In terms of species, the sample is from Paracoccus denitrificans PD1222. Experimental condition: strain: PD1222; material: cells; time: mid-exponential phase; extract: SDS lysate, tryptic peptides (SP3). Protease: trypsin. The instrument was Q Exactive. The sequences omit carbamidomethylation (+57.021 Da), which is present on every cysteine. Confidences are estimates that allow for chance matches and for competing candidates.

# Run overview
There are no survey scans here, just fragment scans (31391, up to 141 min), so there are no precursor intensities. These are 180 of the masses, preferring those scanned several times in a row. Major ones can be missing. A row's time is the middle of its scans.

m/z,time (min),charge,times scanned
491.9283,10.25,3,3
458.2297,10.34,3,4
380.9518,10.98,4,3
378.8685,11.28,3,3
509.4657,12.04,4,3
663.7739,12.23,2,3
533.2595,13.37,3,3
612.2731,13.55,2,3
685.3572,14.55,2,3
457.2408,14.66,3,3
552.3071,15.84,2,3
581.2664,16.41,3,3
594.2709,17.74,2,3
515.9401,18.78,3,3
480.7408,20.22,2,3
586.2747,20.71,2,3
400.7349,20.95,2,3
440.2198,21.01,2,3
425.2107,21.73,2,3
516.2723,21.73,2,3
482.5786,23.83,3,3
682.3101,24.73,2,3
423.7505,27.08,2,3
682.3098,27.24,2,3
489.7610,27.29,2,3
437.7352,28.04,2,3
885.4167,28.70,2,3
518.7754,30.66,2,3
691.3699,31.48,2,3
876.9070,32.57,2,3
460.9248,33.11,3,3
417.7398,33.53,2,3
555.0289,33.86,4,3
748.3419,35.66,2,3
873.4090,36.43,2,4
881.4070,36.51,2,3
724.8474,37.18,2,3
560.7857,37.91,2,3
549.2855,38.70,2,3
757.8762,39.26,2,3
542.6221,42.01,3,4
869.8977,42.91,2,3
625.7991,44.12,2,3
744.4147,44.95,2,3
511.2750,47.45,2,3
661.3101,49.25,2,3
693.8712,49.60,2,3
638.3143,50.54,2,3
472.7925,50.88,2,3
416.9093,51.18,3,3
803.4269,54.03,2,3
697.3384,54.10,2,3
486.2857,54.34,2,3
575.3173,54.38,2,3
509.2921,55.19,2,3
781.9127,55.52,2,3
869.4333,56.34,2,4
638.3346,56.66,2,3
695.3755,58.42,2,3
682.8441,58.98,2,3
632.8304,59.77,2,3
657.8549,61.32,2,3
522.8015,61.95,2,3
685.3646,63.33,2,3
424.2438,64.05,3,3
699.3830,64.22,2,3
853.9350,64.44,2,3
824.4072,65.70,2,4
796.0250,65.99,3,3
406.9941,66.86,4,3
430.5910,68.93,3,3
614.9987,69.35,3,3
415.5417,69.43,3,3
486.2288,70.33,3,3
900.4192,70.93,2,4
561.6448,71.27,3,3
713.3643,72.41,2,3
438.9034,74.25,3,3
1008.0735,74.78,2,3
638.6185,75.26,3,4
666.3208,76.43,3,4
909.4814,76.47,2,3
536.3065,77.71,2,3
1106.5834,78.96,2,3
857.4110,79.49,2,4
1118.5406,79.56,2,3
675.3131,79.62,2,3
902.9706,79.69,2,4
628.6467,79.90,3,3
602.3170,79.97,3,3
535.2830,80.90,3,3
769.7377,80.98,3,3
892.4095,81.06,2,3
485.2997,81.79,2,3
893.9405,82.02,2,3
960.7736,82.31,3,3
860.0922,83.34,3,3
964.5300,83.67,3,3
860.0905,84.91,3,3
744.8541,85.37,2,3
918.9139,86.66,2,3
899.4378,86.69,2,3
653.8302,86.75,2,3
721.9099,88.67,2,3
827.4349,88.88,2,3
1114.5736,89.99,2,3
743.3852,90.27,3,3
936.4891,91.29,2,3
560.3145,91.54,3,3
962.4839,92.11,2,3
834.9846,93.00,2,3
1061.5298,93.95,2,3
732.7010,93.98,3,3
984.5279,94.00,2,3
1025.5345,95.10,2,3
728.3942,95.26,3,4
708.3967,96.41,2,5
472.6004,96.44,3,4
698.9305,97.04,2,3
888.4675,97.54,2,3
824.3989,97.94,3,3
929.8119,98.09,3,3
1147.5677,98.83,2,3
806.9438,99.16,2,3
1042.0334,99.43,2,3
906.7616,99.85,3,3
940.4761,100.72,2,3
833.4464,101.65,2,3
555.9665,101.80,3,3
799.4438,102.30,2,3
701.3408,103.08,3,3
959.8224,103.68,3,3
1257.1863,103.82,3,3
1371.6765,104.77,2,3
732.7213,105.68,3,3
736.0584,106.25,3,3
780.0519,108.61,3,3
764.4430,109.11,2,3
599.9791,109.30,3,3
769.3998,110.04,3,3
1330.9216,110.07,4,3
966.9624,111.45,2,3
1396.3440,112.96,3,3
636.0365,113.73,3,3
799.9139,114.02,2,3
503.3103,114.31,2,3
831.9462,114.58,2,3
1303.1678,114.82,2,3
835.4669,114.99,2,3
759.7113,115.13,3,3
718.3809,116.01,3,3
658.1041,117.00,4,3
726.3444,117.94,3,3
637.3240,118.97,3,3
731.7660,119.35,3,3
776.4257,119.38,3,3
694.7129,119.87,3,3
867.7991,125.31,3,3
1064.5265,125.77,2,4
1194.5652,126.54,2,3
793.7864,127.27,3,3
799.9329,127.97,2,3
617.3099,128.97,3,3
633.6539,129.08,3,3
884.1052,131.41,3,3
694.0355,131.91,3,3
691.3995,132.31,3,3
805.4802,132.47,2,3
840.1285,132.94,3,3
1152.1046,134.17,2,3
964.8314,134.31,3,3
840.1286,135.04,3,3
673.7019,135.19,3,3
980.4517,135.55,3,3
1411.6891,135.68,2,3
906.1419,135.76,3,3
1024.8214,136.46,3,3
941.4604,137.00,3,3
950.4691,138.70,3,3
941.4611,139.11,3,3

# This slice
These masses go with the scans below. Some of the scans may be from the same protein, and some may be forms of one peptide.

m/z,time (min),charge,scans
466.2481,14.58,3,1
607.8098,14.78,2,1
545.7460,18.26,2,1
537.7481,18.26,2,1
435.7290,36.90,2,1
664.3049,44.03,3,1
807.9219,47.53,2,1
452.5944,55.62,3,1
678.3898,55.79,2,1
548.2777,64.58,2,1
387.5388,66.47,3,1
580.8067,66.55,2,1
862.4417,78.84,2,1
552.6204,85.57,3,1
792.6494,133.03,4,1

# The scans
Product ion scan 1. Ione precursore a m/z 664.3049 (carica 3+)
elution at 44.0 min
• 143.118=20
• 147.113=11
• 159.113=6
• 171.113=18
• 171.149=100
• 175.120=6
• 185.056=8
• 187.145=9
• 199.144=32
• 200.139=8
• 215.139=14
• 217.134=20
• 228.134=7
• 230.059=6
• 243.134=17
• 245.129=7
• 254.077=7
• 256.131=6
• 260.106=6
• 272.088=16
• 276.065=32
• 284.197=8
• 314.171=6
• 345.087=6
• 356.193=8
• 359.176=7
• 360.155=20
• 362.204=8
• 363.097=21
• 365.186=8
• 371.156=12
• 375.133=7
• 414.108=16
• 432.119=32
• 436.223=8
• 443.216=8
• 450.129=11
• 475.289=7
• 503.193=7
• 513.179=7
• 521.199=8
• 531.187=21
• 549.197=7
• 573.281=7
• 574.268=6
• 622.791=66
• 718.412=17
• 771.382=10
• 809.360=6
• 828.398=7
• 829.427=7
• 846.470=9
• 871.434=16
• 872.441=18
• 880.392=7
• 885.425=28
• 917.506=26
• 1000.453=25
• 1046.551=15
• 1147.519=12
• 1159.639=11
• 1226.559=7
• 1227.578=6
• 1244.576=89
Candidates:
* VVCDSSVPFDGGPTHASMK (prob. 99%)
Source protein: Capsule polysaccharide biosynthesis (Pden_3555, A1B7Y1)
Peaks accounted for:
• 143.118=20 (n/a)
• 147.113=11 (y1)
• 159.113=6 (n/a)
• 171.113=18 (n/a)
• 171.149=100 (a2)
• 175.120=6 (n/a)
• 185.056=8 (n/a)
• 187.145=9 (n/a)
• 199.144=32 (b2)
• 200.139=8 (n/a)
• 215.139=14 (n/a)
• 217.134=20 (int. PF-CO)
• 228.134=7 (n/a)
• 230.059=6 (n/a)
• 243.134=17 (n/a)
• 245.129=7 (int. PF)
• 254.077=7 (n/a)
• 256.131=6 (int. GPT)
• 260.106=6 (int. VC)
• 272.088=16 (n/a)
• 276.065=32 (int. CD)
• 284.197=8 (n/a)
• 314.171=6 (n/a)
• 345.087=6 (int. CDS-H2O)
• 356.193=8 (n/a)
• 359.176=7 (b3)
• 360.155=20 (int. PFD)
• 362.204=8 (n/a)
• 363.097=21 (int. CDS)
• 365.186=8 (y3)
• 371.156=12 (n/a)
• 375.133=7 (int. VCD)
• 414.108=16 (n/a)
• 432.119=32 (n/a)
• 436.223=8 (y4)
• 443.216=8 (y9(2+))
• 450.129=11 (int. CDSS)
• 475.289=7 (n/a)
• 503.193=7 (n/a)
• 513.179=7 (n/a)
• 521.199=8 (n/a)
• 531.187=21 (n/a)
• 549.197=7 (n/a)
• 573.281=7 (y5)
• 574.268=6 (y11(2+))
• 622.791=66 (y12(2+))
• 718.412=17 (n/a)
• 771.382=10 (y7)
• 809.360=6 (n/a)
• 828.398=7 (y8)
• 829.427=7 (n/a)
• 846.470=9 (n/a)
• 871.434=16 (n/a)
• 872.441=18 (n/a)
• 880.392=7 (n/a)
• 885.425=28 (y9)
• 917.506=26 (n/a)
• 1000.453=25 (y10)
• 1046.551=15 (n/a)
• 1147.519=12 (y11)
• 1159.639=11 (n/a)
• 1226.559=7 (y12-H2O)
• 1227.578=6 (n/a)
• 1244.576=89 (y12)

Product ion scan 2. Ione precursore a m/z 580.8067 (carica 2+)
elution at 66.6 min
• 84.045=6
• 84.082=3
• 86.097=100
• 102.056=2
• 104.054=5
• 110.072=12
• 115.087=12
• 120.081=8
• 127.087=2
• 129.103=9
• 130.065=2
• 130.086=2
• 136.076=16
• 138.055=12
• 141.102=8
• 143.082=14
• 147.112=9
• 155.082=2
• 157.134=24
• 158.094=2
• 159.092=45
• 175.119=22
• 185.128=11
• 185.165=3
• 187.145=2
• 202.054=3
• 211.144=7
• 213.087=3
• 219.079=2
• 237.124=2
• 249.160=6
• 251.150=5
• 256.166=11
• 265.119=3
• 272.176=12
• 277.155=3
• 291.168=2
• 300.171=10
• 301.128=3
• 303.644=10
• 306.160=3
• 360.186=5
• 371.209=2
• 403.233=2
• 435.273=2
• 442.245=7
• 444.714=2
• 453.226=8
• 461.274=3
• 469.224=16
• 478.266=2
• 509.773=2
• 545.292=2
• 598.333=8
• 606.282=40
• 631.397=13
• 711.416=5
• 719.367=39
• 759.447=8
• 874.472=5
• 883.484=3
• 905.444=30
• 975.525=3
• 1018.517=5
Candidates:
* AALWLHYMR (prob. 99%)
Source protein: Capsule polysaccharide biosynthesis (Pden_3555, A1B7Y1)
Peaks accounted for:
• 84.045=6 (n/a)
• 84.082=3 (n/a)
• 86.097=100 (imm L/I)
• 102.056=2 (n/a)
• 104.054=5 (imm M)
• 110.072=12 (imm H)
• 115.087=12 (a2)
• 120.081=8 (n/a)
• 127.087=2 (n/a)
• 129.103=9 (n/a)
• 130.065=2 (n/a)
• 130.086=2 (n/a)
• 136.076=16 (imm Y)
• 138.055=12 (n/a)
• 141.102=8 (n/a)
• 143.082=14 (b2)
• 147.112=9 (n/a)
• 155.082=2 (n/a)
• 157.134=24 (int. AL-CO)
• 158.094=2 (y1-NH3)
• 159.092=45 (imm W)
• 175.119=22 (y1)
• 185.128=11 (int. AL)
• 185.165=3 (n/a)
• 187.145=2 (n/a)
• 202.054=3 (n/a)
• 211.144=7 (n/a)
• 213.087=3 (n/a)
• 219.079=2 (n/a)
• 237.124=2 (n/a)
• 249.160=6 (n/a)
• 251.150=5 (int. LH)
• 256.166=11 (b3)
• 265.119=3 (n/a)
• 272.176=12 (int. LW-CO)
• 277.155=3 (n/a)
• 291.168=2 (n/a)
• 300.171=10 (int. LW)
• 301.128=3 (int. HY)
• 303.644=10 (y4(2+))
• 306.160=3 (y2)
• 360.186=5 (y5(2+))
• 371.209=2 (int. ALW)
• 403.233=2 (n/a)
• 435.273=2 (n/a)
• 442.245=7 (b4)
• 444.714=2 (y6-NH3(2+))
• 453.226=8 (y6(2+))
• 461.274=3 (n/a)
• 469.224=16 (y3)
• 478.266=2 (n/a)
• 509.773=2 (y7(2+))
• 545.292=2 (y8(2+))
• 598.333=8 (n/a)
• 606.282=40 (y4)
• 631.397=13 (n/a)
• 711.416=5 (n/a)
• 719.367=39 (y5)
• 759.447=8 (n/a)
• 874.472=5 (n/a)
• 883.484=3 (n/a)
• 905.444=30 (y6)
• 975.525=3 (n/a)
• 1018.517=5 (n/a)

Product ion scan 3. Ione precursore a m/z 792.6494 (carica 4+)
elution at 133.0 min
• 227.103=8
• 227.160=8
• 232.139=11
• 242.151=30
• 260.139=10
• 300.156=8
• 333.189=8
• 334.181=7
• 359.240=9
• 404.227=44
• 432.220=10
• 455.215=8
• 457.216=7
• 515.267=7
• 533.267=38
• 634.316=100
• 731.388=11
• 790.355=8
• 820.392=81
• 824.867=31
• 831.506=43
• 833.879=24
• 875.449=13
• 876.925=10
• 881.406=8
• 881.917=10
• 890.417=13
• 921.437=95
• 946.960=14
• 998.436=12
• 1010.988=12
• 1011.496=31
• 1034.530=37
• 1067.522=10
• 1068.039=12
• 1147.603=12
Candidates:
* YTIHWHCPELQNSLLQLLTWTEATGR (prob. 99%)
Source protein: Capsule polysaccharide biosynthesis (Pden_3555, A1B7Y1)
Peaks accounted for:
• 227.103=8 (int. PE)
• 227.160=8 (n/a)
• 232.139=11 (y2)
• 242.151=30 (int. LQ)
• 260.139=10 (n/a)
• 300.156=8 (n/a)
• 333.189=8 (y3)
• 334.181=7 (n/a)
• 359.240=9 (n/a)
• 404.227=44 (y4)
• 432.220=10 (n/a)
• 455.215=8 (n/a)
• 457.216=7 (n/a)
• 515.267=7 (b4)
• 533.267=38 (y5)
• 634.316=100 (y6)
• 731.388=11 (n/a)
• 790.355=8 (b12(2+))
• 820.392=81 (y7)
• 824.867=31 (b13-H2O(2+))
• 831.506=43 (n/a)
• 833.879=24 (b13(2+))
• 875.449=13 (n/a)
• 876.925=10 (n/a)
• 881.406=8 (b14-H2O(2+))
• 881.917=10 (b14-NH3(2+))
• 890.417=13 (b14(2+))
• 921.437=95 (y8)
• 946.960=14 (b15(2+))
• 998.436=12 (b7)
• 1010.988=12 (b16(2+))
• 1011.496=31 (n/a)
• 1034.530=37 (y9)
• 1067.522=10 (b17(2+))
• 1068.039=12 (n/a)
• 1147.603=12 (y10)

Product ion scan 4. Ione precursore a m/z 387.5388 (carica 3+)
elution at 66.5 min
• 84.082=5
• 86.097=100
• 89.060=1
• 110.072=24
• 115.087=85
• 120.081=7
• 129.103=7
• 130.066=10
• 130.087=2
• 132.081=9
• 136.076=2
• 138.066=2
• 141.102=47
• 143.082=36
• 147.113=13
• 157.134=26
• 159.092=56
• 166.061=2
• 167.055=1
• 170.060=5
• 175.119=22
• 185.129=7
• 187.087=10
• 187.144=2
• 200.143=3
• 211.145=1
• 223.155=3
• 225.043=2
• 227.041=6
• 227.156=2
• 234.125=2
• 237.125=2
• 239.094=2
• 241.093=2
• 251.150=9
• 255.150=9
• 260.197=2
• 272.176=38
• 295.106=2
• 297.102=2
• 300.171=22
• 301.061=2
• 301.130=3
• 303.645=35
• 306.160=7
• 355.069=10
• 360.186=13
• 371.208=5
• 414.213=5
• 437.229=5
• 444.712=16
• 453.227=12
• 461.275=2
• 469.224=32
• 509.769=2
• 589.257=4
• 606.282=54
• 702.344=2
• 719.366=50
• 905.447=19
The same neutral mass as scan 2, at another charge and at about the same time. Recurring here: that scan's y3, y4, y4(2+), y5, y5(2+), y6, y6(2+) and y7(2+).
Candidates:
* AALWLHYMR (prob. 99%)
Source protein: Capsule polysaccharide biosynthesis (Pden_3555, A1B7Y1)
Peaks accounted for:
• 84.082=5 (n/a)
• 86.097=100 (imm L/I)
• 89.060=1 (n/a)
• 110.072=24 (imm H)
• 115.087=85 (a2)
• 120.081=7 (n/a)
• 129.103=7 (n/a)
• 130.066=10 (n/a)
• 130.087=2 (n/a)
• 132.081=9 (n/a)
• 136.076=2 (imm Y)
• 138.066=2 (n/a)
• 141.102=47 (n/a)
• 143.082=36 (b2)
• 147.113=13 (n/a)
• 157.134=26 (int. AL-CO)
• 159.092=56 (imm W)
• 166.061=2 (n/a)
• 167.055=1 (n/a)
• 170.060=5 (n/a)
• 175.119=22 (y1)
• 185.129=7 (int. AL)
• 187.087=10 (n/a)
• 187.144=2 (n/a)
• 200.143=3 (n/a)
• 211.145=1 (n/a)
• 223.155=3 (int. LH-CO)
• 225.043=2 (n/a)
• 227.041=6 (n/a)
• 227.156=2 (n/a)
• 234.125=2 (n/a)
• 237.125=2 (n/a)
• 239.094=2 (n/a)
• 241.093=2 (n/a)
• 251.150=9 (int. LH)
• 255.150=9 (n/a)
• 260.197=2 (n/a)
• 272.176=38 (int. LW-CO)
• 295.106=2 (n/a)
• 297.102=2 (n/a)
• 300.171=22 (int. LW)
• 301.061=2 (n/a)
• 301.130=3 (int. HY)
• 303.645=35 (y4(2+))
• 306.160=7 (y2)
• 355.069=10 (n/a)
• 360.186=13 (y5(2+))
• 371.208=5 (int. ALW)
• 414.213=5 (int. LHY)
• 437.229=5 (int. WLH)
• 444.712=16 (y6-NH3(2+))
• 453.227=12 (y6(2+))
• 461.275=2 (n/a)
• 469.224=32 (y3)
• 509.769=2 (y7(2+))
• 589.257=4 (y4-NH3)
• 606.282=54 (y4)
• 702.344=2 (y5-NH3)
• 719.366=50 (y5)
• 905.447=19 (y6)

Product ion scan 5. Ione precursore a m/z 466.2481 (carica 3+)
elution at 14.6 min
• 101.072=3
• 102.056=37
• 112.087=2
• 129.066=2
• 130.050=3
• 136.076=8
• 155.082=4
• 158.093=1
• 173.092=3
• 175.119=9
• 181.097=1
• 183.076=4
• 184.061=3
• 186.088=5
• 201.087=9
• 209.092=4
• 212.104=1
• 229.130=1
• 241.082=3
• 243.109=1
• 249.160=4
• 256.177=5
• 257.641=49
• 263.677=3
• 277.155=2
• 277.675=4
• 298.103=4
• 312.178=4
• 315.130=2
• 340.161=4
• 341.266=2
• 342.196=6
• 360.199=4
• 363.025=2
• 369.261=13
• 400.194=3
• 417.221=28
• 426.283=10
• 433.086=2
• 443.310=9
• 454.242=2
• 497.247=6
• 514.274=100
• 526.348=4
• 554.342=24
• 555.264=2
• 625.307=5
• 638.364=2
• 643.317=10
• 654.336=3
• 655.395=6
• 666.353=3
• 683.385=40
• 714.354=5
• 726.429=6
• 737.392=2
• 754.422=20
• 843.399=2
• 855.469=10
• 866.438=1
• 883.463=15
Candidates:
* RVLGQEAEPGGQR (prob. 99%)
Source protein: Capsule polysaccharide biosynthesis (Pden_3555, A1B7Y1)
Peaks accounted for:
• 101.072=3 (imm Q)
• 102.056=37 (imm E)
• 112.087=2 (imm R-NH3)
• 129.066=2 (n/a)
• 130.050=3 (n/a)
• 136.076=8 (n/a)
• 155.082=4 (int. PG)
• 158.093=1 (y1-NH3)
• 173.092=3 (int. EA-CO)
• 175.119=9 (y1)
• 181.097=1 (n/a)
• 183.076=4 (int. EA-H2O)
• 184.061=3 (n/a)
• 186.088=5 (int. GQ)
• 201.087=9 (int. EA)
• 209.092=4 (n/a)
• 212.104=1 (int. PGG)
• 229.130=1 (n/a)
• 241.082=3 (n/a)
• 243.109=1 (int. GGQ)
• 249.160=4 (n/a)
• 256.177=5 (b2)
• 257.641=49 (y5(2+))
• 263.677=3 (n/a)
• 277.155=2 (n/a)
• 277.675=4 (b5(2+))
• 298.103=4 (n/a)
• 312.178=4 (n/a)
• 315.130=2 (int. GQE)
• 340.161=4 (int. PGGQ)
• 341.266=2 (a3)
• 342.196=6 (b6(2+))
• 360.199=4 (y3)
• 363.025=2 (n/a)
• 369.261=13 (b3)
• 400.194=3 (y4-NH3)
• 417.221=28 (y4)
• 426.283=10 (b4)
• 433.086=2 (n/a)
• 443.310=9 (n/a)
• 454.242=2 (n/a)
• 497.247=6 (y5-NH3)
• 514.274=100 (y5)
• 526.348=4 (a5)
• 554.342=24 (b5)
• 555.264=2 (n/a)
• 625.307=5 (y6-H2O)
• 638.364=2 (n/a)
• 643.317=10 (y6)
• 654.336=3 (n/a)
• 655.395=6 (n/a)
• 666.353=3 (b6-NH3)
• 683.385=40 (b6)
• 714.354=5 (y7)
• 726.429=6 (a7)
• 737.392=2 (b7-NH3)
• 754.422=20 (b7)
• 843.399=2 (y8)
• 855.469=10 (a8)
• 866.438=1 (b8-NH3)
• 883.463=15 (b8)

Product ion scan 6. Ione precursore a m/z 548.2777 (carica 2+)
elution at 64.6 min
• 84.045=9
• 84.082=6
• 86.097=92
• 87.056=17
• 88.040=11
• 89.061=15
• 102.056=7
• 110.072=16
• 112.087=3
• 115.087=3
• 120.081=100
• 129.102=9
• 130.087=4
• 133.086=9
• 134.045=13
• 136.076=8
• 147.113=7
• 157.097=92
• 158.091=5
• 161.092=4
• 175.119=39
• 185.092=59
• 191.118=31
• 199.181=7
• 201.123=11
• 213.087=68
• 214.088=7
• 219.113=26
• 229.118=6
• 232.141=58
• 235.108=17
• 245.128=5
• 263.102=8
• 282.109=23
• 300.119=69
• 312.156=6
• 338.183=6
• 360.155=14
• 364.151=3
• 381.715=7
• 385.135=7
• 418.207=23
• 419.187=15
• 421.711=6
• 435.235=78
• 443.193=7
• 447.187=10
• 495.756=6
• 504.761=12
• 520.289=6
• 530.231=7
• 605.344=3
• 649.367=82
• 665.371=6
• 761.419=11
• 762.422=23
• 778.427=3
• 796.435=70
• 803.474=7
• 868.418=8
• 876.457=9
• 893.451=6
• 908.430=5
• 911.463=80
Candidates:
* SPDFTLPYR (prob. 99%)
Source protein: Capsule polysaccharide biosynthesis (Pden_3555, A1B7Y1)
Peaks accounted for:
• 84.045=9 (n/a)
• 84.082=6 (n/a)
• 86.097=92 (imm L/I)
• 87.056=17 (n/a)
• 88.040=11 (imm D)
• 89.061=15 (n/a)
• 102.056=7 (n/a)
• 110.072=16 (n/a)
• 112.087=3 (imm R-NH3)
• 115.087=3 (n/a)
• 120.081=100 (imm F)
• 129.102=9 (n/a)
• 130.087=4 (n/a)
• 133.086=9 (n/a)
• 134.045=13 (n/a)
• 136.076=8 (imm Y)
• 147.113=7 (n/a)
• 157.097=92 (a2)
• 158.091=5 (y1-NH3)
• 161.092=4 (n/a)
• 175.119=39 (y1)
• 185.092=59 (b2)
• 191.118=31 (n/a)
• 199.181=7 (n/a)
• 201.123=11 (n/a)
• 213.087=68 (int. PD)
• 214.088=7 (int. PD iso1)
• 219.113=26 (n/a)
• 229.118=6 (n/a)
• 232.141=58 (n/a)
• 235.108=17 (int. DF-CO)
• 245.128=5 (n/a)
• 263.102=8 (int. DF)
• 282.109=23 (b3-H2O)
• 300.119=69 (b3)
• 312.156=6 (n/a)
• 338.183=6 (y2)
• 360.155=14 (int. PDF)
• 364.151=3 (int. DFT)
• 381.715=7 (n/a)
• 385.135=7 (n/a)
• 418.207=23 (y3-NH3)
• 419.187=15 (n/a)
• 421.711=6 (n/a)
• 435.235=78 (y3)
• 443.193=7 (n/a)
• 447.187=10 (b4)
• 495.756=6 (y8-H2O(2+))
• 504.761=12 (y8(2+))
• 520.289=6 (n/a)
• 530.231=7 (n/a)
• 605.344=3 (n/a)
• 649.367=82 (y5)
• 665.371=6 (n/a)
• 761.419=11 (n/a)
• 762.422=23 (n/a)
• 778.427=3 (y6-H2O)
• 796.435=70 (y6)
• 803.474=7 (n/a)
• 868.418=8 (n/a)
• 876.457=9 (n/a)
• 893.451=6 (y7-H2O)
• 908.430=5 (n/a)
• 911.463=80 (y7)

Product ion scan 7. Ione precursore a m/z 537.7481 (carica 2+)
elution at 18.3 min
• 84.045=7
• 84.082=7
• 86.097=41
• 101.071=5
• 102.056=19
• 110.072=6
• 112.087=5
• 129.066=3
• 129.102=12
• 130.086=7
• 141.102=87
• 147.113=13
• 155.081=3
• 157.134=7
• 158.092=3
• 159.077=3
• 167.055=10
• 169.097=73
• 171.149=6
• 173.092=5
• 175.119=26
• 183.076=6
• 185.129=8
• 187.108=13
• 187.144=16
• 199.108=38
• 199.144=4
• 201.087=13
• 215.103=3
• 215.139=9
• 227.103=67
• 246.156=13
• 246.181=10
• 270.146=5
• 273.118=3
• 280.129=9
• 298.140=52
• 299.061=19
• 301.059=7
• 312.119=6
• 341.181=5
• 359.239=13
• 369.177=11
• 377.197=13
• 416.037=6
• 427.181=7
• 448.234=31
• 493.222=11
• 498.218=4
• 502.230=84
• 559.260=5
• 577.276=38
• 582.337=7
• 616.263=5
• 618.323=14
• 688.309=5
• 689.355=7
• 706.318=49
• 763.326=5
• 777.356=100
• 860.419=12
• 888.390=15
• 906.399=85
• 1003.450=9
Candidates:
* APEAEEAMAR (prob. 99%)
Source protein: Capsule polysaccharide biosynthesis (Pden_3555, A1B7Y1)
Peaks accounted for:
• 84.045=7 (imm E-H2O)
• 84.082=7 (n/a)
• 86.097=41 (n/a)
• 101.071=5 (n/a)
• 102.056=19 (imm E)
• 110.072=6 (n/a)
• 112.087=5 (imm R-NH3)
• 129.066=3 (n/a)
• 129.102=12 (n/a)
• 130.086=7 (n/a)
• 141.102=87 (a2)
• 147.113=13 (n/a)
• 155.081=3 (n/a)
• 157.134=7 (n/a)
• 158.092=3 (y1-NH3)
• 159.077=3 (n/a)
• 167.055=10 (n/a)
• 169.097=73 (b2)
• 171.149=6 (n/a)
• 173.092=5 (int. EA-CO)
• 175.119=26 (y1)
• 183.076=6 (int. EA-H2O)
• 185.129=8 (n/a)
• 187.108=13 (n/a)
• 187.144=16 (n/a)
• 199.108=38 (int. PE-CO)
• 199.144=4 (n/a)
• 201.087=13 (int. EA)
• 215.103=3 (n/a)
• 215.139=9 (n/a)
• 227.103=67 (int. PE)
• 246.156=13 (y2)
• 246.181=10 (n/a)
• 270.146=5 (a3)
• 273.118=3 (n/a)
• 280.129=9 (b3-H2O)
• 298.140=52 (b3)
• 299.061=19 (n/a)
• 301.059=7 (n/a)
• 312.119=6 (n/a)
• 341.181=5 (a4)
• 359.239=13 (n/a)
• 369.177=11 (b4)
• 377.197=13 (y3)
• 416.037=6 (n/a)
• 427.181=7 (int. PEAE)
• 448.234=31 (y4)
• 493.222=11 (y9-H2O(2+))
• 498.218=4 (b5)
• 502.230=84 (y9(2+))
• 559.260=5 (n/a)
• 577.276=38 (y5)
• 582.337=7 (n/a)
• 616.263=5 (n/a)
• 618.323=14 (n/a)
• 688.309=5 (y6-H2O)
• 689.355=7 (n/a)
• 706.318=49 (y6)
• 763.326=5 (n/a)
• 777.356=100 (y7)
• 860.419=12 (n/a)
• 888.390=15 (y8-H2O)
• 906.399=85 (y8)
• 1003.450=9 (y9)

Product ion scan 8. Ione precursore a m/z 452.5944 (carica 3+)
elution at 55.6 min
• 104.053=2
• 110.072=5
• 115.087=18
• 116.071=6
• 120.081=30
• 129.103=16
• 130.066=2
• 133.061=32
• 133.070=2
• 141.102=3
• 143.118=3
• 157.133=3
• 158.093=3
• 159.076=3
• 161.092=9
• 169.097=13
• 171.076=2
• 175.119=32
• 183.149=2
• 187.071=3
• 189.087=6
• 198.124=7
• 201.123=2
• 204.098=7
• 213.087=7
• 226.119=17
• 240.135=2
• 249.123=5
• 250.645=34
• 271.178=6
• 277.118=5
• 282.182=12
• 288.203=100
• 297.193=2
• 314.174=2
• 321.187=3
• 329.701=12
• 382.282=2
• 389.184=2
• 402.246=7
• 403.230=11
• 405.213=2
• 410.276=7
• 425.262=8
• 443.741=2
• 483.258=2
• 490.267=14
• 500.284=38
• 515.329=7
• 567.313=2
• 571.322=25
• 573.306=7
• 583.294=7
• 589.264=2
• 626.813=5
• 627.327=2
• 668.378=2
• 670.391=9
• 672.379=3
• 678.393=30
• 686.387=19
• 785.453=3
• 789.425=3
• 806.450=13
Candidates:
* FEKPAIVAPDIR (prob. 99%)
Source protein: Capsule polysaccharide biosynthesis (Pden_3555, A1B7Y1)
Peaks accounted for:
• 104.053=2 (n/a)
• 110.072=5 (n/a)
• 115.087=18 (n/a)
• 116.071=6 (n/a)
• 120.081=30 (imm F)
• 129.103=16 (n/a)
• 130.066=2 (n/a)
• 133.061=32 (n/a)
• 133.070=2 (n/a)
• 141.102=3 (int. PA-CO)
• 143.118=3 (n/a)
• 157.133=3 (n/a)
• 158.093=3 (y1-NH3)
• 159.076=3 (n/a)
• 161.092=9 (n/a)
• 169.097=13 (int. PA)
• 171.076=2 (n/a)
• 175.119=32 (y1)
• 183.149=2 (n/a)
• 187.071=3 (n/a)
• 189.087=6 (n/a)
• 198.124=7 (n/a)
• 201.123=2 (n/a)
• 204.098=7 (n/a)
• 213.087=7 (int. PD)
• 226.119=17 (n/a)
• 240.135=2 (n/a)
• 249.123=5 (a2)
• 250.645=34 (y4(2+))
• 271.178=6 (y2-NH3)
• 277.118=5 (b2)
• 282.182=12 (int. PAI)
• 288.203=100 (y2)
• 297.193=2 (int. KPA)
• 314.174=2 (n/a)
• 321.187=3 (n/a)
• 329.701=12 (n/a)
• 382.282=2 (n/a)
• 389.184=2 (n/a)
• 402.246=7 (n/a)
• 403.230=11 (y3)
• 405.213=2 (b3)
• 410.276=7 (int. KPAI)
• 425.262=8 (n/a)
• 443.741=2 (n/a)
• 483.258=2 (y4-NH3)
• 490.267=14 (n/a)
• 500.284=38 (y4)
• 515.329=7 (n/a)
• 567.313=2 (n/a)
• 571.322=25 (y5)
• 573.306=7 (b5)
• 583.294=7 (n/a)
• 589.264=2 (n/a)
• 626.813=5 (n/a)
• 627.327=2 (n/a)
• 668.378=2 (b6-H2O)
• 670.391=9 (y6)
• 672.379=3 (n/a)
• 678.393=30 (parent(2+))
• 686.387=19 (b6)
• 785.453=3 (b7)
• 789.425=3 (n/a)
• 806.450=13 (n/a)

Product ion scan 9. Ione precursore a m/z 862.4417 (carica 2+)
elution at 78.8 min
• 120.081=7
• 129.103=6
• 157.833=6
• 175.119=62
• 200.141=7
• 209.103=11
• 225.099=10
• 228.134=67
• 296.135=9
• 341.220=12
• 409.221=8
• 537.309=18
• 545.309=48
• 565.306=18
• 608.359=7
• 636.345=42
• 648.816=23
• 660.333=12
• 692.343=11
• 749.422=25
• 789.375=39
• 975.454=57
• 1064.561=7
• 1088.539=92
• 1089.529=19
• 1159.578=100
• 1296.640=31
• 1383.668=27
Candidates:
* INLSHALWEDAAIDR (prob. 99%)
Source protein: Capsule polysaccharide biosynthesis (Pden_3555, A1B7Y1)
Peaks accounted for:
• 120.081=7 (n/a)
• 129.103=6 (n/a)
• 157.833=6 (n/a)
• 175.119=62 (y1)
• 200.141=7 (a2)
• 209.103=11 (int. HA)
• 225.099=10 (int. SH)
• 228.134=67 (b2)
• 296.135=9 (int. SHA)
• 341.220=12 (b3)
• 409.221=8 (int. LSHA)
• 537.309=18 (n/a)
• 545.309=48 (y5)
• 565.306=18 (b5)
• 608.359=7 (n/a)
• 636.345=42 (b6)
• 648.816=23 (y11(2+))
• 660.333=12 (y6)
• 692.343=11 (y12(2+))
• 749.422=25 (b7)
• 789.375=39 (y7)
• 975.454=57 (y8)
• 1064.561=7 (b9)
• 1088.539=92 (y9)
• 1089.529=19 (n/a)
• 1159.578=100 (y10)
• 1296.640=31 (y11)
• 1383.668=27 (y12)

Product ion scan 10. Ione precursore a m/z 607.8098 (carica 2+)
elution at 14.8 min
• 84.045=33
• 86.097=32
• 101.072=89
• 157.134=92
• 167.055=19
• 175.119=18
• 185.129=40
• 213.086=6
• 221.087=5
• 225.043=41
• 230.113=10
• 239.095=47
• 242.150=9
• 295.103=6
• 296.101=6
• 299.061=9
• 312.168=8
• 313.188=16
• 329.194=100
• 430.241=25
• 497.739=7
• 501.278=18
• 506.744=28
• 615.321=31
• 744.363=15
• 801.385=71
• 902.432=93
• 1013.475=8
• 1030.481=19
Candidates:
* ALQTGENATPGR (prob. 99%)
Source protein: Capsule polysaccharide biosynthesis (Pden_3555, A1B7Y1)
Peaks accounted for:
• 84.045=33 (imm E-H2O)
• 86.097=32 (imm L/I)
• 101.072=89 (imm Q)
• 157.134=92 (a2)
• 167.055=19 (n/a)
• 175.119=18 (y1)
• 185.129=40 (b2)
• 213.086=6 (n/a)
• 221.087=5 (n/a)
• 225.043=41 (n/a)
• 230.113=10 (int. QT)
• 239.095=47 (n/a)
• 242.150=9 (int. LQ)
• 295.103=6 (n/a)
• 296.101=6 (n/a)
• 299.061=9 (n/a)
• 312.168=8 (y3-NH3)
• 313.188=16 (b3)
• 329.194=100 (y3)
• 430.241=25 (y4)
• 497.739=7 (n/a)
• 501.278=18 (y5)
• 506.744=28 (y10-H2O(2+))
• 615.321=31 (y6)
• 744.363=15 (y7)
• 801.385=71 (y8)
• 902.432=93 (y9)
• 1013.475=8 (n/a)
• 1030.481=19 (n/a)

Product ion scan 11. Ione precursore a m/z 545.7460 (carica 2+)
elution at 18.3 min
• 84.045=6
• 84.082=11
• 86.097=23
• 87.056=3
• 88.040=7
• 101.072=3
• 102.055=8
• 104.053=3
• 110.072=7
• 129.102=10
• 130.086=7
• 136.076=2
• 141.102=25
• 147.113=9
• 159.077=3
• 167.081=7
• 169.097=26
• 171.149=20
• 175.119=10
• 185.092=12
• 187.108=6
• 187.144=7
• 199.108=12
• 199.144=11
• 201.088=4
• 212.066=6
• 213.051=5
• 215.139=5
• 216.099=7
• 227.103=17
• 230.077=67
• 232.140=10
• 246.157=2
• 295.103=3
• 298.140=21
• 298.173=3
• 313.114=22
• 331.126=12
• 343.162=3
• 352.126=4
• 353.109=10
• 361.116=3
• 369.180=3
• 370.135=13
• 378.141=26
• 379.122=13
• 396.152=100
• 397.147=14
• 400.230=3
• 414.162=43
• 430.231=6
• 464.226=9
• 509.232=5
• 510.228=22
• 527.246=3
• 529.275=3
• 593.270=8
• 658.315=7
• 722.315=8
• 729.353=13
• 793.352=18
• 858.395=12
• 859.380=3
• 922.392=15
Compared with scan 7, this peptide measures about 16.00 Da heavier. Recurring here: that scan's b2, b3, b4, y1 and y2. Moved by the same mass: that scan's y4 to 464.23, y5 to 593.27, y6 to 722.32, y7 to 793.35, y8 to 922.39.
Candidates:
* APEAEEAM[+15.9949]AR (prob. 99%)
Source protein: Capsule polysaccharide biosynthesis (Pden_3555, A1B7Y1)
Peaks accounted for:
• 84.045=6 (imm E-H2O)
• 84.082=11 (n/a)
• 86.097=23 (n/a)
• 87.056=3 (n/a)
• 88.040=7 (n/a)
• 101.072=3 (n/a)
• 102.055=8 (imm E)
• 104.053=3 (imm M)
• 110.072=7 (n/a)
• 129.102=10 (n/a)
• 130.086=7 (n/a)
• 136.076=2 (n/a)
• 141.102=25 (a2)
• 147.113=9 (n/a)
• 159.077=3 (n/a)
• 167.081=7 (n/a)
• 169.097=26 (b2)
• 171.149=20 (n/a)
• 175.119=10 (y1)
• 185.092=12 (n/a)
• 187.108=6 (n/a)
• 187.144=7 (n/a)
• 199.108=12 (n/a)
• 199.144=11 (n/a)
• 201.088=4 (n/a)
• 212.066=6 (n/a)
• 213.051=5 (n/a)
• 215.139=5 (n/a)
• 216.099=7 (n/a)
• 227.103=17 (n/a)
• 230.077=67 (n/a)
• 232.140=10 (n/a)
• 246.157=2 (y2)
• 295.103=3 (n/a)
• 298.140=21 (b3)
• 298.173=3 (n/a)
• 313.114=22 (n/a)
• 331.126=12 (n/a)
• 343.162=3 (n/a)
• 352.126=4 (n/a)
• 353.109=10 (n/a)
• 361.116=3 (n/a)
• 369.180=3 (b4)
• 370.135=13 (n/a)
• 378.141=26 (n/a)
• 379.122=13 (n/a)
• 396.152=100 (n/a)
• 397.147=14 (n/a)
• 400.230=3 (y4-CH4SO)
• 414.162=43 (n/a)
• 430.231=6 (n/a)
• 464.226=9 (y4)
• 509.232=5 (n/a)
• 510.228=22 (y9(2+))
• 527.246=3 (n/a)
• 529.275=3 (y5-CH4SO)
• 593.270=8 (y5)
• 658.315=7 (y6-CH4SO)
• 722.315=8 (y6)
• 729.353=13 (y7-CH4SO)
• 793.352=18 (y7)
• 858.395=12 (y8-CH4SO)
• 859.380=3 (n/a)
• 922.392=15 (y8)

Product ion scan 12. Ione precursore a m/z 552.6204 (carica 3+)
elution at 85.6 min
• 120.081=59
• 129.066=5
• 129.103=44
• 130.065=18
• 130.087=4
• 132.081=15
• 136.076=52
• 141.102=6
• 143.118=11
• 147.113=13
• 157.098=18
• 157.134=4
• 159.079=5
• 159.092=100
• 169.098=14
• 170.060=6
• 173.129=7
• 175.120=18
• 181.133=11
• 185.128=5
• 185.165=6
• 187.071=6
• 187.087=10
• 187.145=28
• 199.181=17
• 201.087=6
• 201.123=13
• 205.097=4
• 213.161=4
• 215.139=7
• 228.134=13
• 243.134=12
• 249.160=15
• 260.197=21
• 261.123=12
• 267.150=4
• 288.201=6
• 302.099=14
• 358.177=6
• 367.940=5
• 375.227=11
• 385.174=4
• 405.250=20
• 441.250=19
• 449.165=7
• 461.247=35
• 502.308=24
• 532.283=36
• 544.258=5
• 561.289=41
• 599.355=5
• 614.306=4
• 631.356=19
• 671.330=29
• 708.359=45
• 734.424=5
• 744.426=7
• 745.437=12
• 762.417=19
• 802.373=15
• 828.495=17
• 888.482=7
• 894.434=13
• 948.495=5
Candidates:
* KIYPPYWFGEDLK (prob. 99%)
Source protein: Capsule polysaccharide biosynthesis (Pden_3555, A1B7Y1)
Peaks accounted for:
• 120.081=59 (imm F)
• 129.066=5 (n/a)
• 129.103=44 (y1-H2O)
• 130.065=18 (n/a)
• 130.087=4 (y1-NH3)
• 132.081=15 (n/a)
• 136.076=52 (imm Y)
• 141.102=6 (n/a)
• 143.118=11 (n/a)
• 147.113=13 (y1)
• 157.098=18 (n/a)
• 157.134=4 (n/a)
• 159.079=5 (n/a)
• 159.092=100 (imm W)
• 169.098=14 (n/a)
• 170.060=6 (n/a)
• 173.129=7 (n/a)
• 175.120=18 (n/a)
• 181.133=11 (n/a)
• 185.128=5 (n/a)
• 185.165=6 (n/a)
• 187.071=6 (int. GE)
• 187.087=10 (n/a)
• 187.145=28 (n/a)
• 199.181=17 (n/a)
• 201.087=6 (n/a)
• 201.123=13 (n/a)
• 205.097=4 (int. FG)
• 213.161=4 (n/a)
• 215.139=7 (n/a)
• 228.134=13 (n/a)
• 243.134=12 (n/a)
• 249.160=15 (n/a)
• 260.197=21 (y2)
• 261.123=12 (int. YP)
• 267.150=4 (n/a)
• 288.201=6 (n/a)
• 302.099=14 (int. GED)
• 358.177=6 (int. YPP)
• 367.940=5 (n/a)
• 375.227=11 (y3)
• 385.174=4 (n/a)
• 405.250=20 (b3)
• 441.250=19 (n/a)
• 449.165=7 (int. FGED)
• 461.247=35 (n/a)
• 502.308=24 (b4)
• 532.283=36 (n/a)
• 544.258=5 (y5-NH3)
• 561.289=41 (y5)
• 599.355=5 (b5)
• 614.306=4 (n/a)
• 631.356=19 (n/a)
• 671.330=29 (n/a)
• 708.359=45 (y6)
• 734.424=5 (a6)
• 744.426=7 (n/a)
• 745.437=12 (n/a)
• 762.417=19 (b6)
• 802.373=15 (n/a)
• 828.495=17 (n/a)
• 888.482=7 (n/a)
• 894.434=13 (y7)
• 948.495=5 (b7)

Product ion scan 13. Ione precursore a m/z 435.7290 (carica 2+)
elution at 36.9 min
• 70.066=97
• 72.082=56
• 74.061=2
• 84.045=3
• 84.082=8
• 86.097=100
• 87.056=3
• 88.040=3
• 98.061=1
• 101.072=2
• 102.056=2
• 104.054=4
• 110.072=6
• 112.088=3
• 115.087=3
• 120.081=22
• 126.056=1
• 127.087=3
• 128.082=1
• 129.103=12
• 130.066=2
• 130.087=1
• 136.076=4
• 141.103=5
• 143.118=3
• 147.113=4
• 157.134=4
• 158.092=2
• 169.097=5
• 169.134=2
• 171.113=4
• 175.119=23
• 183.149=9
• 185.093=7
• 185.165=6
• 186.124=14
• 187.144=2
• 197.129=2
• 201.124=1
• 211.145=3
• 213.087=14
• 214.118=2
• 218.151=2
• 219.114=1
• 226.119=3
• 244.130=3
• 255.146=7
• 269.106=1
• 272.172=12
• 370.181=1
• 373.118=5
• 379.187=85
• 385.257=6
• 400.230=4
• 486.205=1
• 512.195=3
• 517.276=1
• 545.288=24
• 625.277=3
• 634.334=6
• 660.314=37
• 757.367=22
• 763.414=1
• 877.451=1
Candidates:
* LPDCLPR (prob. 99%)
Source protein: Capsule polysaccharide biosynthesis (Pden_3555, A1B7Y1)
Peaks accounted for:
• 70.066=97 (imm P)
• 72.082=56 (n/a)
• 74.061=2 (n/a)
• 84.045=3 (n/a)
• 84.082=8 (n/a)
• 86.097=100 (imm L/I)
• 87.056=3 (n/a)
• 88.040=3 (imm D)
• 98.061=1 (n/a)
• 101.072=2 (n/a)
• 102.056=2 (n/a)
• 104.054=4 (n/a)
• 110.072=6 (n/a)
• 112.088=3 (imm R-NH3)
• 115.087=3 (n/a)
• 120.081=22 (n/a)
• 126.056=1 (n/a)
• 127.087=3 (n/a)
• 128.082=1 (n/a)
• 129.103=12 (n/a)
• 130.066=2 (n/a)
• 130.087=1 (n/a)
• 136.076=4 (n/a)
• 141.103=5 (n/a)
• 143.118=3 (n/a)
• 147.113=4 (n/a)
• 157.134=4 (n/a)
• 158.092=2 (y1-NH3)
• 169.097=5 (n/a)
• 169.134=2 (n/a)
• 171.113=4 (n/a)
• 175.119=23 (y1)
• 183.149=9 (a2)
• 185.093=7 (int. PD-CO)
• 185.165=6 (n/a)
• 186.124=14 (n/a)
• 187.144=2 (n/a)
• 197.129=2 (n/a)
• 201.124=1 (n/a)
• 211.145=3 (b2)
• 213.087=14 (int. PD)
• 214.118=2 (n/a)
• 218.151=2 (n/a)
• 219.114=1 (n/a)
• 226.119=3 (n/a)
• 244.130=3 (n/a)
• 255.146=7 (y2-NH3)
• 269.106=1 (n/a)
• 272.172=12 (y2)
• 370.181=1 (y6-H2O(2+))
• 373.118=5 (int. PDC)
• 379.187=85 (y6(2+))
• 385.257=6 (y3)
• 400.230=4 (n/a)
• 486.205=1 (b4)
• 512.195=3 (n/a)
• 517.276=1 (n/a)
• 545.288=24 (y4)
• 625.277=3 (n/a)
• 634.334=6 (n/a)
• 660.314=37 (y5)
• 757.367=22 (y6)
• 763.414=1 (n/a)
• 877.451=1 (n/a)

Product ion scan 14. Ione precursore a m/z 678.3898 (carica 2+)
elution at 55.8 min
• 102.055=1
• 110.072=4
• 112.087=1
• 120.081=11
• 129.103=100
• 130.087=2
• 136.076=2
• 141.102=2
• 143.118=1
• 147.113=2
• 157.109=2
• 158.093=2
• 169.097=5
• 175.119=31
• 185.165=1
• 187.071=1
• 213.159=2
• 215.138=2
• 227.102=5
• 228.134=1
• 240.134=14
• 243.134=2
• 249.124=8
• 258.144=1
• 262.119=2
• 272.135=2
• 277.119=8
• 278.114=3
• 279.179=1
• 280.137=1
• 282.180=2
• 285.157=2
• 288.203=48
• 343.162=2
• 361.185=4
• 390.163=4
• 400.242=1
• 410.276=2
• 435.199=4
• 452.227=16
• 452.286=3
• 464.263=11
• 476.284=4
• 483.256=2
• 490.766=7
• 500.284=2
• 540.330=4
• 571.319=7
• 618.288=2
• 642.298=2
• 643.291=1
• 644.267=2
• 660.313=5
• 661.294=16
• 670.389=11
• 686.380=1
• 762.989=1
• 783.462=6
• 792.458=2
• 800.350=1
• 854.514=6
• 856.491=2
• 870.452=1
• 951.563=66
The same neutral mass as scan 8, at another charge and at about the same time. The peaks in common include that scan's b2, b6, y1, y2, y4, y5 and y6.
Candidates:
* FEKPAIVAPDIR (prob. 99%)
Source protein: Capsule polysaccharide biosynthesis (Pden_3555, A1B7Y1)
Peaks accounted for:
• 102.055=1 (imm E)
• 110.072=4 (n/a)
• 112.087=1 (imm R-NH3)
• 120.081=11 (imm F)
• 129.103=100 (n/a)
• 130.087=2 (n/a)
• 136.076=2 (n/a)
• 141.102=2 (int. PA-CO)
• 143.118=1 (n/a)
• 147.113=2 (n/a)
• 157.109=2 (y1-H2O)
• 158.093=2 (y1-NH3)
• 169.097=5 (int. PA)
• 175.119=31 (y1)
• 185.165=1 (int. IV-CO)
• 187.071=1 (n/a)
• 213.159=2 (int. IV)
• 215.138=2 (n/a)
• 227.102=5 (n/a)
• 228.134=1 (n/a)
• 240.134=14 (int. EK-H2O)
• 243.134=2 (n/a)
• 249.124=8 (a2)
• 258.144=1 (int. EK)
• 262.119=2 (n/a)
• 272.135=2 (n/a)
• 277.119=8 (b2)
• 278.114=3 (n/a)
• 279.179=1 (n/a)
• 280.137=1 (n/a)
• 282.180=2 (int. PAI)
• 285.157=2 (n/a)
• 288.203=48 (y2)
• 343.162=2 (n/a)
• 361.185=4 (n/a)
• 390.163=4 (n/a)
• 400.242=1 (n/a)
• 410.276=2 (int. KPAI)
• 435.199=4 (n/a)
• 452.227=16 (n/a)
• 452.286=3 (int. PAIVA)
• 464.263=11 (n/a)
• 476.284=4 (y9(2+))
• 483.256=2 (y4-NH3)
• 490.766=7 (n/a)
• 500.284=2 (y4)
• 540.330=4 (y10(2+))
• 571.319=7 (y5)
• 618.288=2 (n/a)
• 642.298=2 (n/a)
• 643.291=1 (n/a)
• 644.267=2 (n/a)
• 660.313=5 (n/a)
• 661.294=16 (n/a)
• 670.389=11 (y6)
• 686.380=1 (b6)
• 762.989=1 (n/a)
• 783.462=6 (y7)
• 792.458=2 (n/a)
• 800.350=1 (n/a)
• 854.514=6 (y8)
• 856.491=2 (b8)
• 870.452=1 (n/a)
• 951.563=66 (y9)

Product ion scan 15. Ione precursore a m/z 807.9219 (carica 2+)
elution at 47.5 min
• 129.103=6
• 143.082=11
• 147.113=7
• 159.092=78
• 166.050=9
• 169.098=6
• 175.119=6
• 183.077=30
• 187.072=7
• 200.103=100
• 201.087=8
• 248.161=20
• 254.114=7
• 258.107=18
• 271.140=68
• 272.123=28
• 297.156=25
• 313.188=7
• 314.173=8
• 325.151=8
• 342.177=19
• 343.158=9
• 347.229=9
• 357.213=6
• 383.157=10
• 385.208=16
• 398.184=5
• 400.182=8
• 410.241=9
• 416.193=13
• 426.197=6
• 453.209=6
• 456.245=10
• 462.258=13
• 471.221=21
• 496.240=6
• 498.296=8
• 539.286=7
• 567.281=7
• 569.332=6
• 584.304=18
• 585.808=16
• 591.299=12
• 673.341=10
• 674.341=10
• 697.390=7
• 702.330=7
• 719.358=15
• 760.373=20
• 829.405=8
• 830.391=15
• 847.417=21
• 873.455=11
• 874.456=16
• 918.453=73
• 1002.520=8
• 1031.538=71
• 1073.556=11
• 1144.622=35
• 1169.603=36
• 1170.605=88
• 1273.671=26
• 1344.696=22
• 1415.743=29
Candidates:
* AQAAEILAQQEDVTK (prob. 99%)
Source protein: Capsule polysaccharide biosynthesis (Pden_3555, A1B7Y1)
Peaks accounted for:
• 129.103=6 (y1-H2O)
• 143.082=11 (int. AA)
• 147.113=7 (y1)
• 159.092=78 (n/a)
• 166.050=9 (n/a)
• 169.098=6 (n/a)
• 175.119=6 (n/a)
• 183.077=30 (b2-NH3)
• 187.072=7 (n/a)
• 200.103=100 (b2)
• 201.087=8 (int. AE)
• 248.161=20 (y2)
• 254.114=7 (b3-NH3)
• 258.107=18 (int. QE)
• 271.140=68 (b3)
• 272.123=28 (int. AAE)
• 297.156=25 (n/a)
• 313.188=7 (int. LAQ)
• 314.173=8 (int. AEI)
• 325.151=8 (b4-NH3)
• 342.177=19 (b4)
• 343.158=9 (n/a)
• 347.229=9 (y3)
• 357.213=6 (n/a)
• 383.157=10 (n/a)
• 385.208=16 (int. AAEI)
• 398.184=5 (n/a)
• 400.182=8 (int. QAAE)
• 410.241=9 (n/a)
• 416.193=13 (n/a)
• 426.197=6 (n/a)
• 453.209=6 (b5-H2O)
• 456.245=10 (n/a)
• 462.258=13 (y4)
• 471.221=21 (b5)
• 496.240=6 (n/a)
• 498.296=8 (n/a)
• 539.286=7 (n/a)
• 567.281=7 (b6-NH3)
• 569.332=6 (n/a)
• 584.304=18 (b6)
• 585.808=16 (n/a)
• 591.299=12 (y5)
• 673.341=10 (n/a)
• 674.341=10 (n/a)
• 697.390=7 (b7)
• 702.330=7 (y6-NH3)
• 719.358=15 (y6)
• 760.373=20 (n/a)
• 829.405=8 (y7-H2O)
• 830.391=15 (y7-NH3)
• 847.417=21 (y7)
• 873.455=11 (n/a)
• 874.456=16 (n/a)
• 918.453=73 (y8)
• 1002.520=8 (n/a)
• 1031.538=71 (y9)
• 1073.556=11 (n/a)
• 1144.622=35 (y10)
• 1169.603=36 (n/a)
• 1170.605=88 (n/a)
• 1273.671=26 (y11)
• 1344.696=22 (y12)
• 1415.743=29 (y13)

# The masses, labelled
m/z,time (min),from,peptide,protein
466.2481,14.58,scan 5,RVLGQEAEPGGQR,Capsule polysaccharide biosynthesis (A1B7Y1)
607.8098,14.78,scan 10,ALQTGENATPGR,Capsule polysaccharide biosynthesis (A1B7Y1)
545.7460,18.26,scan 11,APEAEEAM[+15.9949]AR,Capsule polysaccharide biosynthesis (A1B7Y1)
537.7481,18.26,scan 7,APEAEEAMAR,Capsule polysaccharide biosynthesis (A1B7Y1)
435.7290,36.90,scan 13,LPDCLPR,Capsule polysaccharide biosynthesis (A1B7Y1)
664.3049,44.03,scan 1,VVCDSSVPFDGGPTHASMK,Capsule polysaccharide biosynthesis (A1B7Y1)
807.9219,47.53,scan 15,AQAAEILAQQEDVTK,Capsule polysaccharide biosynthesis (A1B7Y1)
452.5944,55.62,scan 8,FEKPAIVAPDIR,Capsule polysaccharide biosynthesis (A1B7Y1)
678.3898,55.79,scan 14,FEKPAIVAPDIR,Capsule polysaccharide biosynthesis (A1B7Y1)
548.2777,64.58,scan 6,SPDFTLPYR,Capsule polysaccharide biosynthesis (A1B7Y1)
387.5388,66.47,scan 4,AALWLHYMR,Capsule polysaccharide biosynthesis (A1B7Y1)
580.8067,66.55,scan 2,AALWLHYMR,Capsule polysaccharide biosynthesis (A1B7Y1)
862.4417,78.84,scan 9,INLSHALWEDAAIDR,Capsule polysaccharide biosynthesis (A1B7Y1)
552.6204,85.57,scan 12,KIYPPYWFGEDLK,Capsule polysaccharide biosynthesis (A1B7Y1)
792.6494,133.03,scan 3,YTIHWHCPELQNSLLQLLTWTEATGR,Capsule polysaccharide biosynthesis (A1B7Y1)

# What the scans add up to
- Scans 1, 2, 3, 4, 5, 6, 7, 8, 9, 10, 11, 12, 13, 14 and 15: 12 peptides of Capsule polysaccharide biosynthesis (Pden_3555, A1B7Y1). These scans cover residues 589-603, 606-631, 657-663, 730-744, 756-765, 783-801, 919-930, 933-950, 960-984 and 988-1000 of its 1005 residues.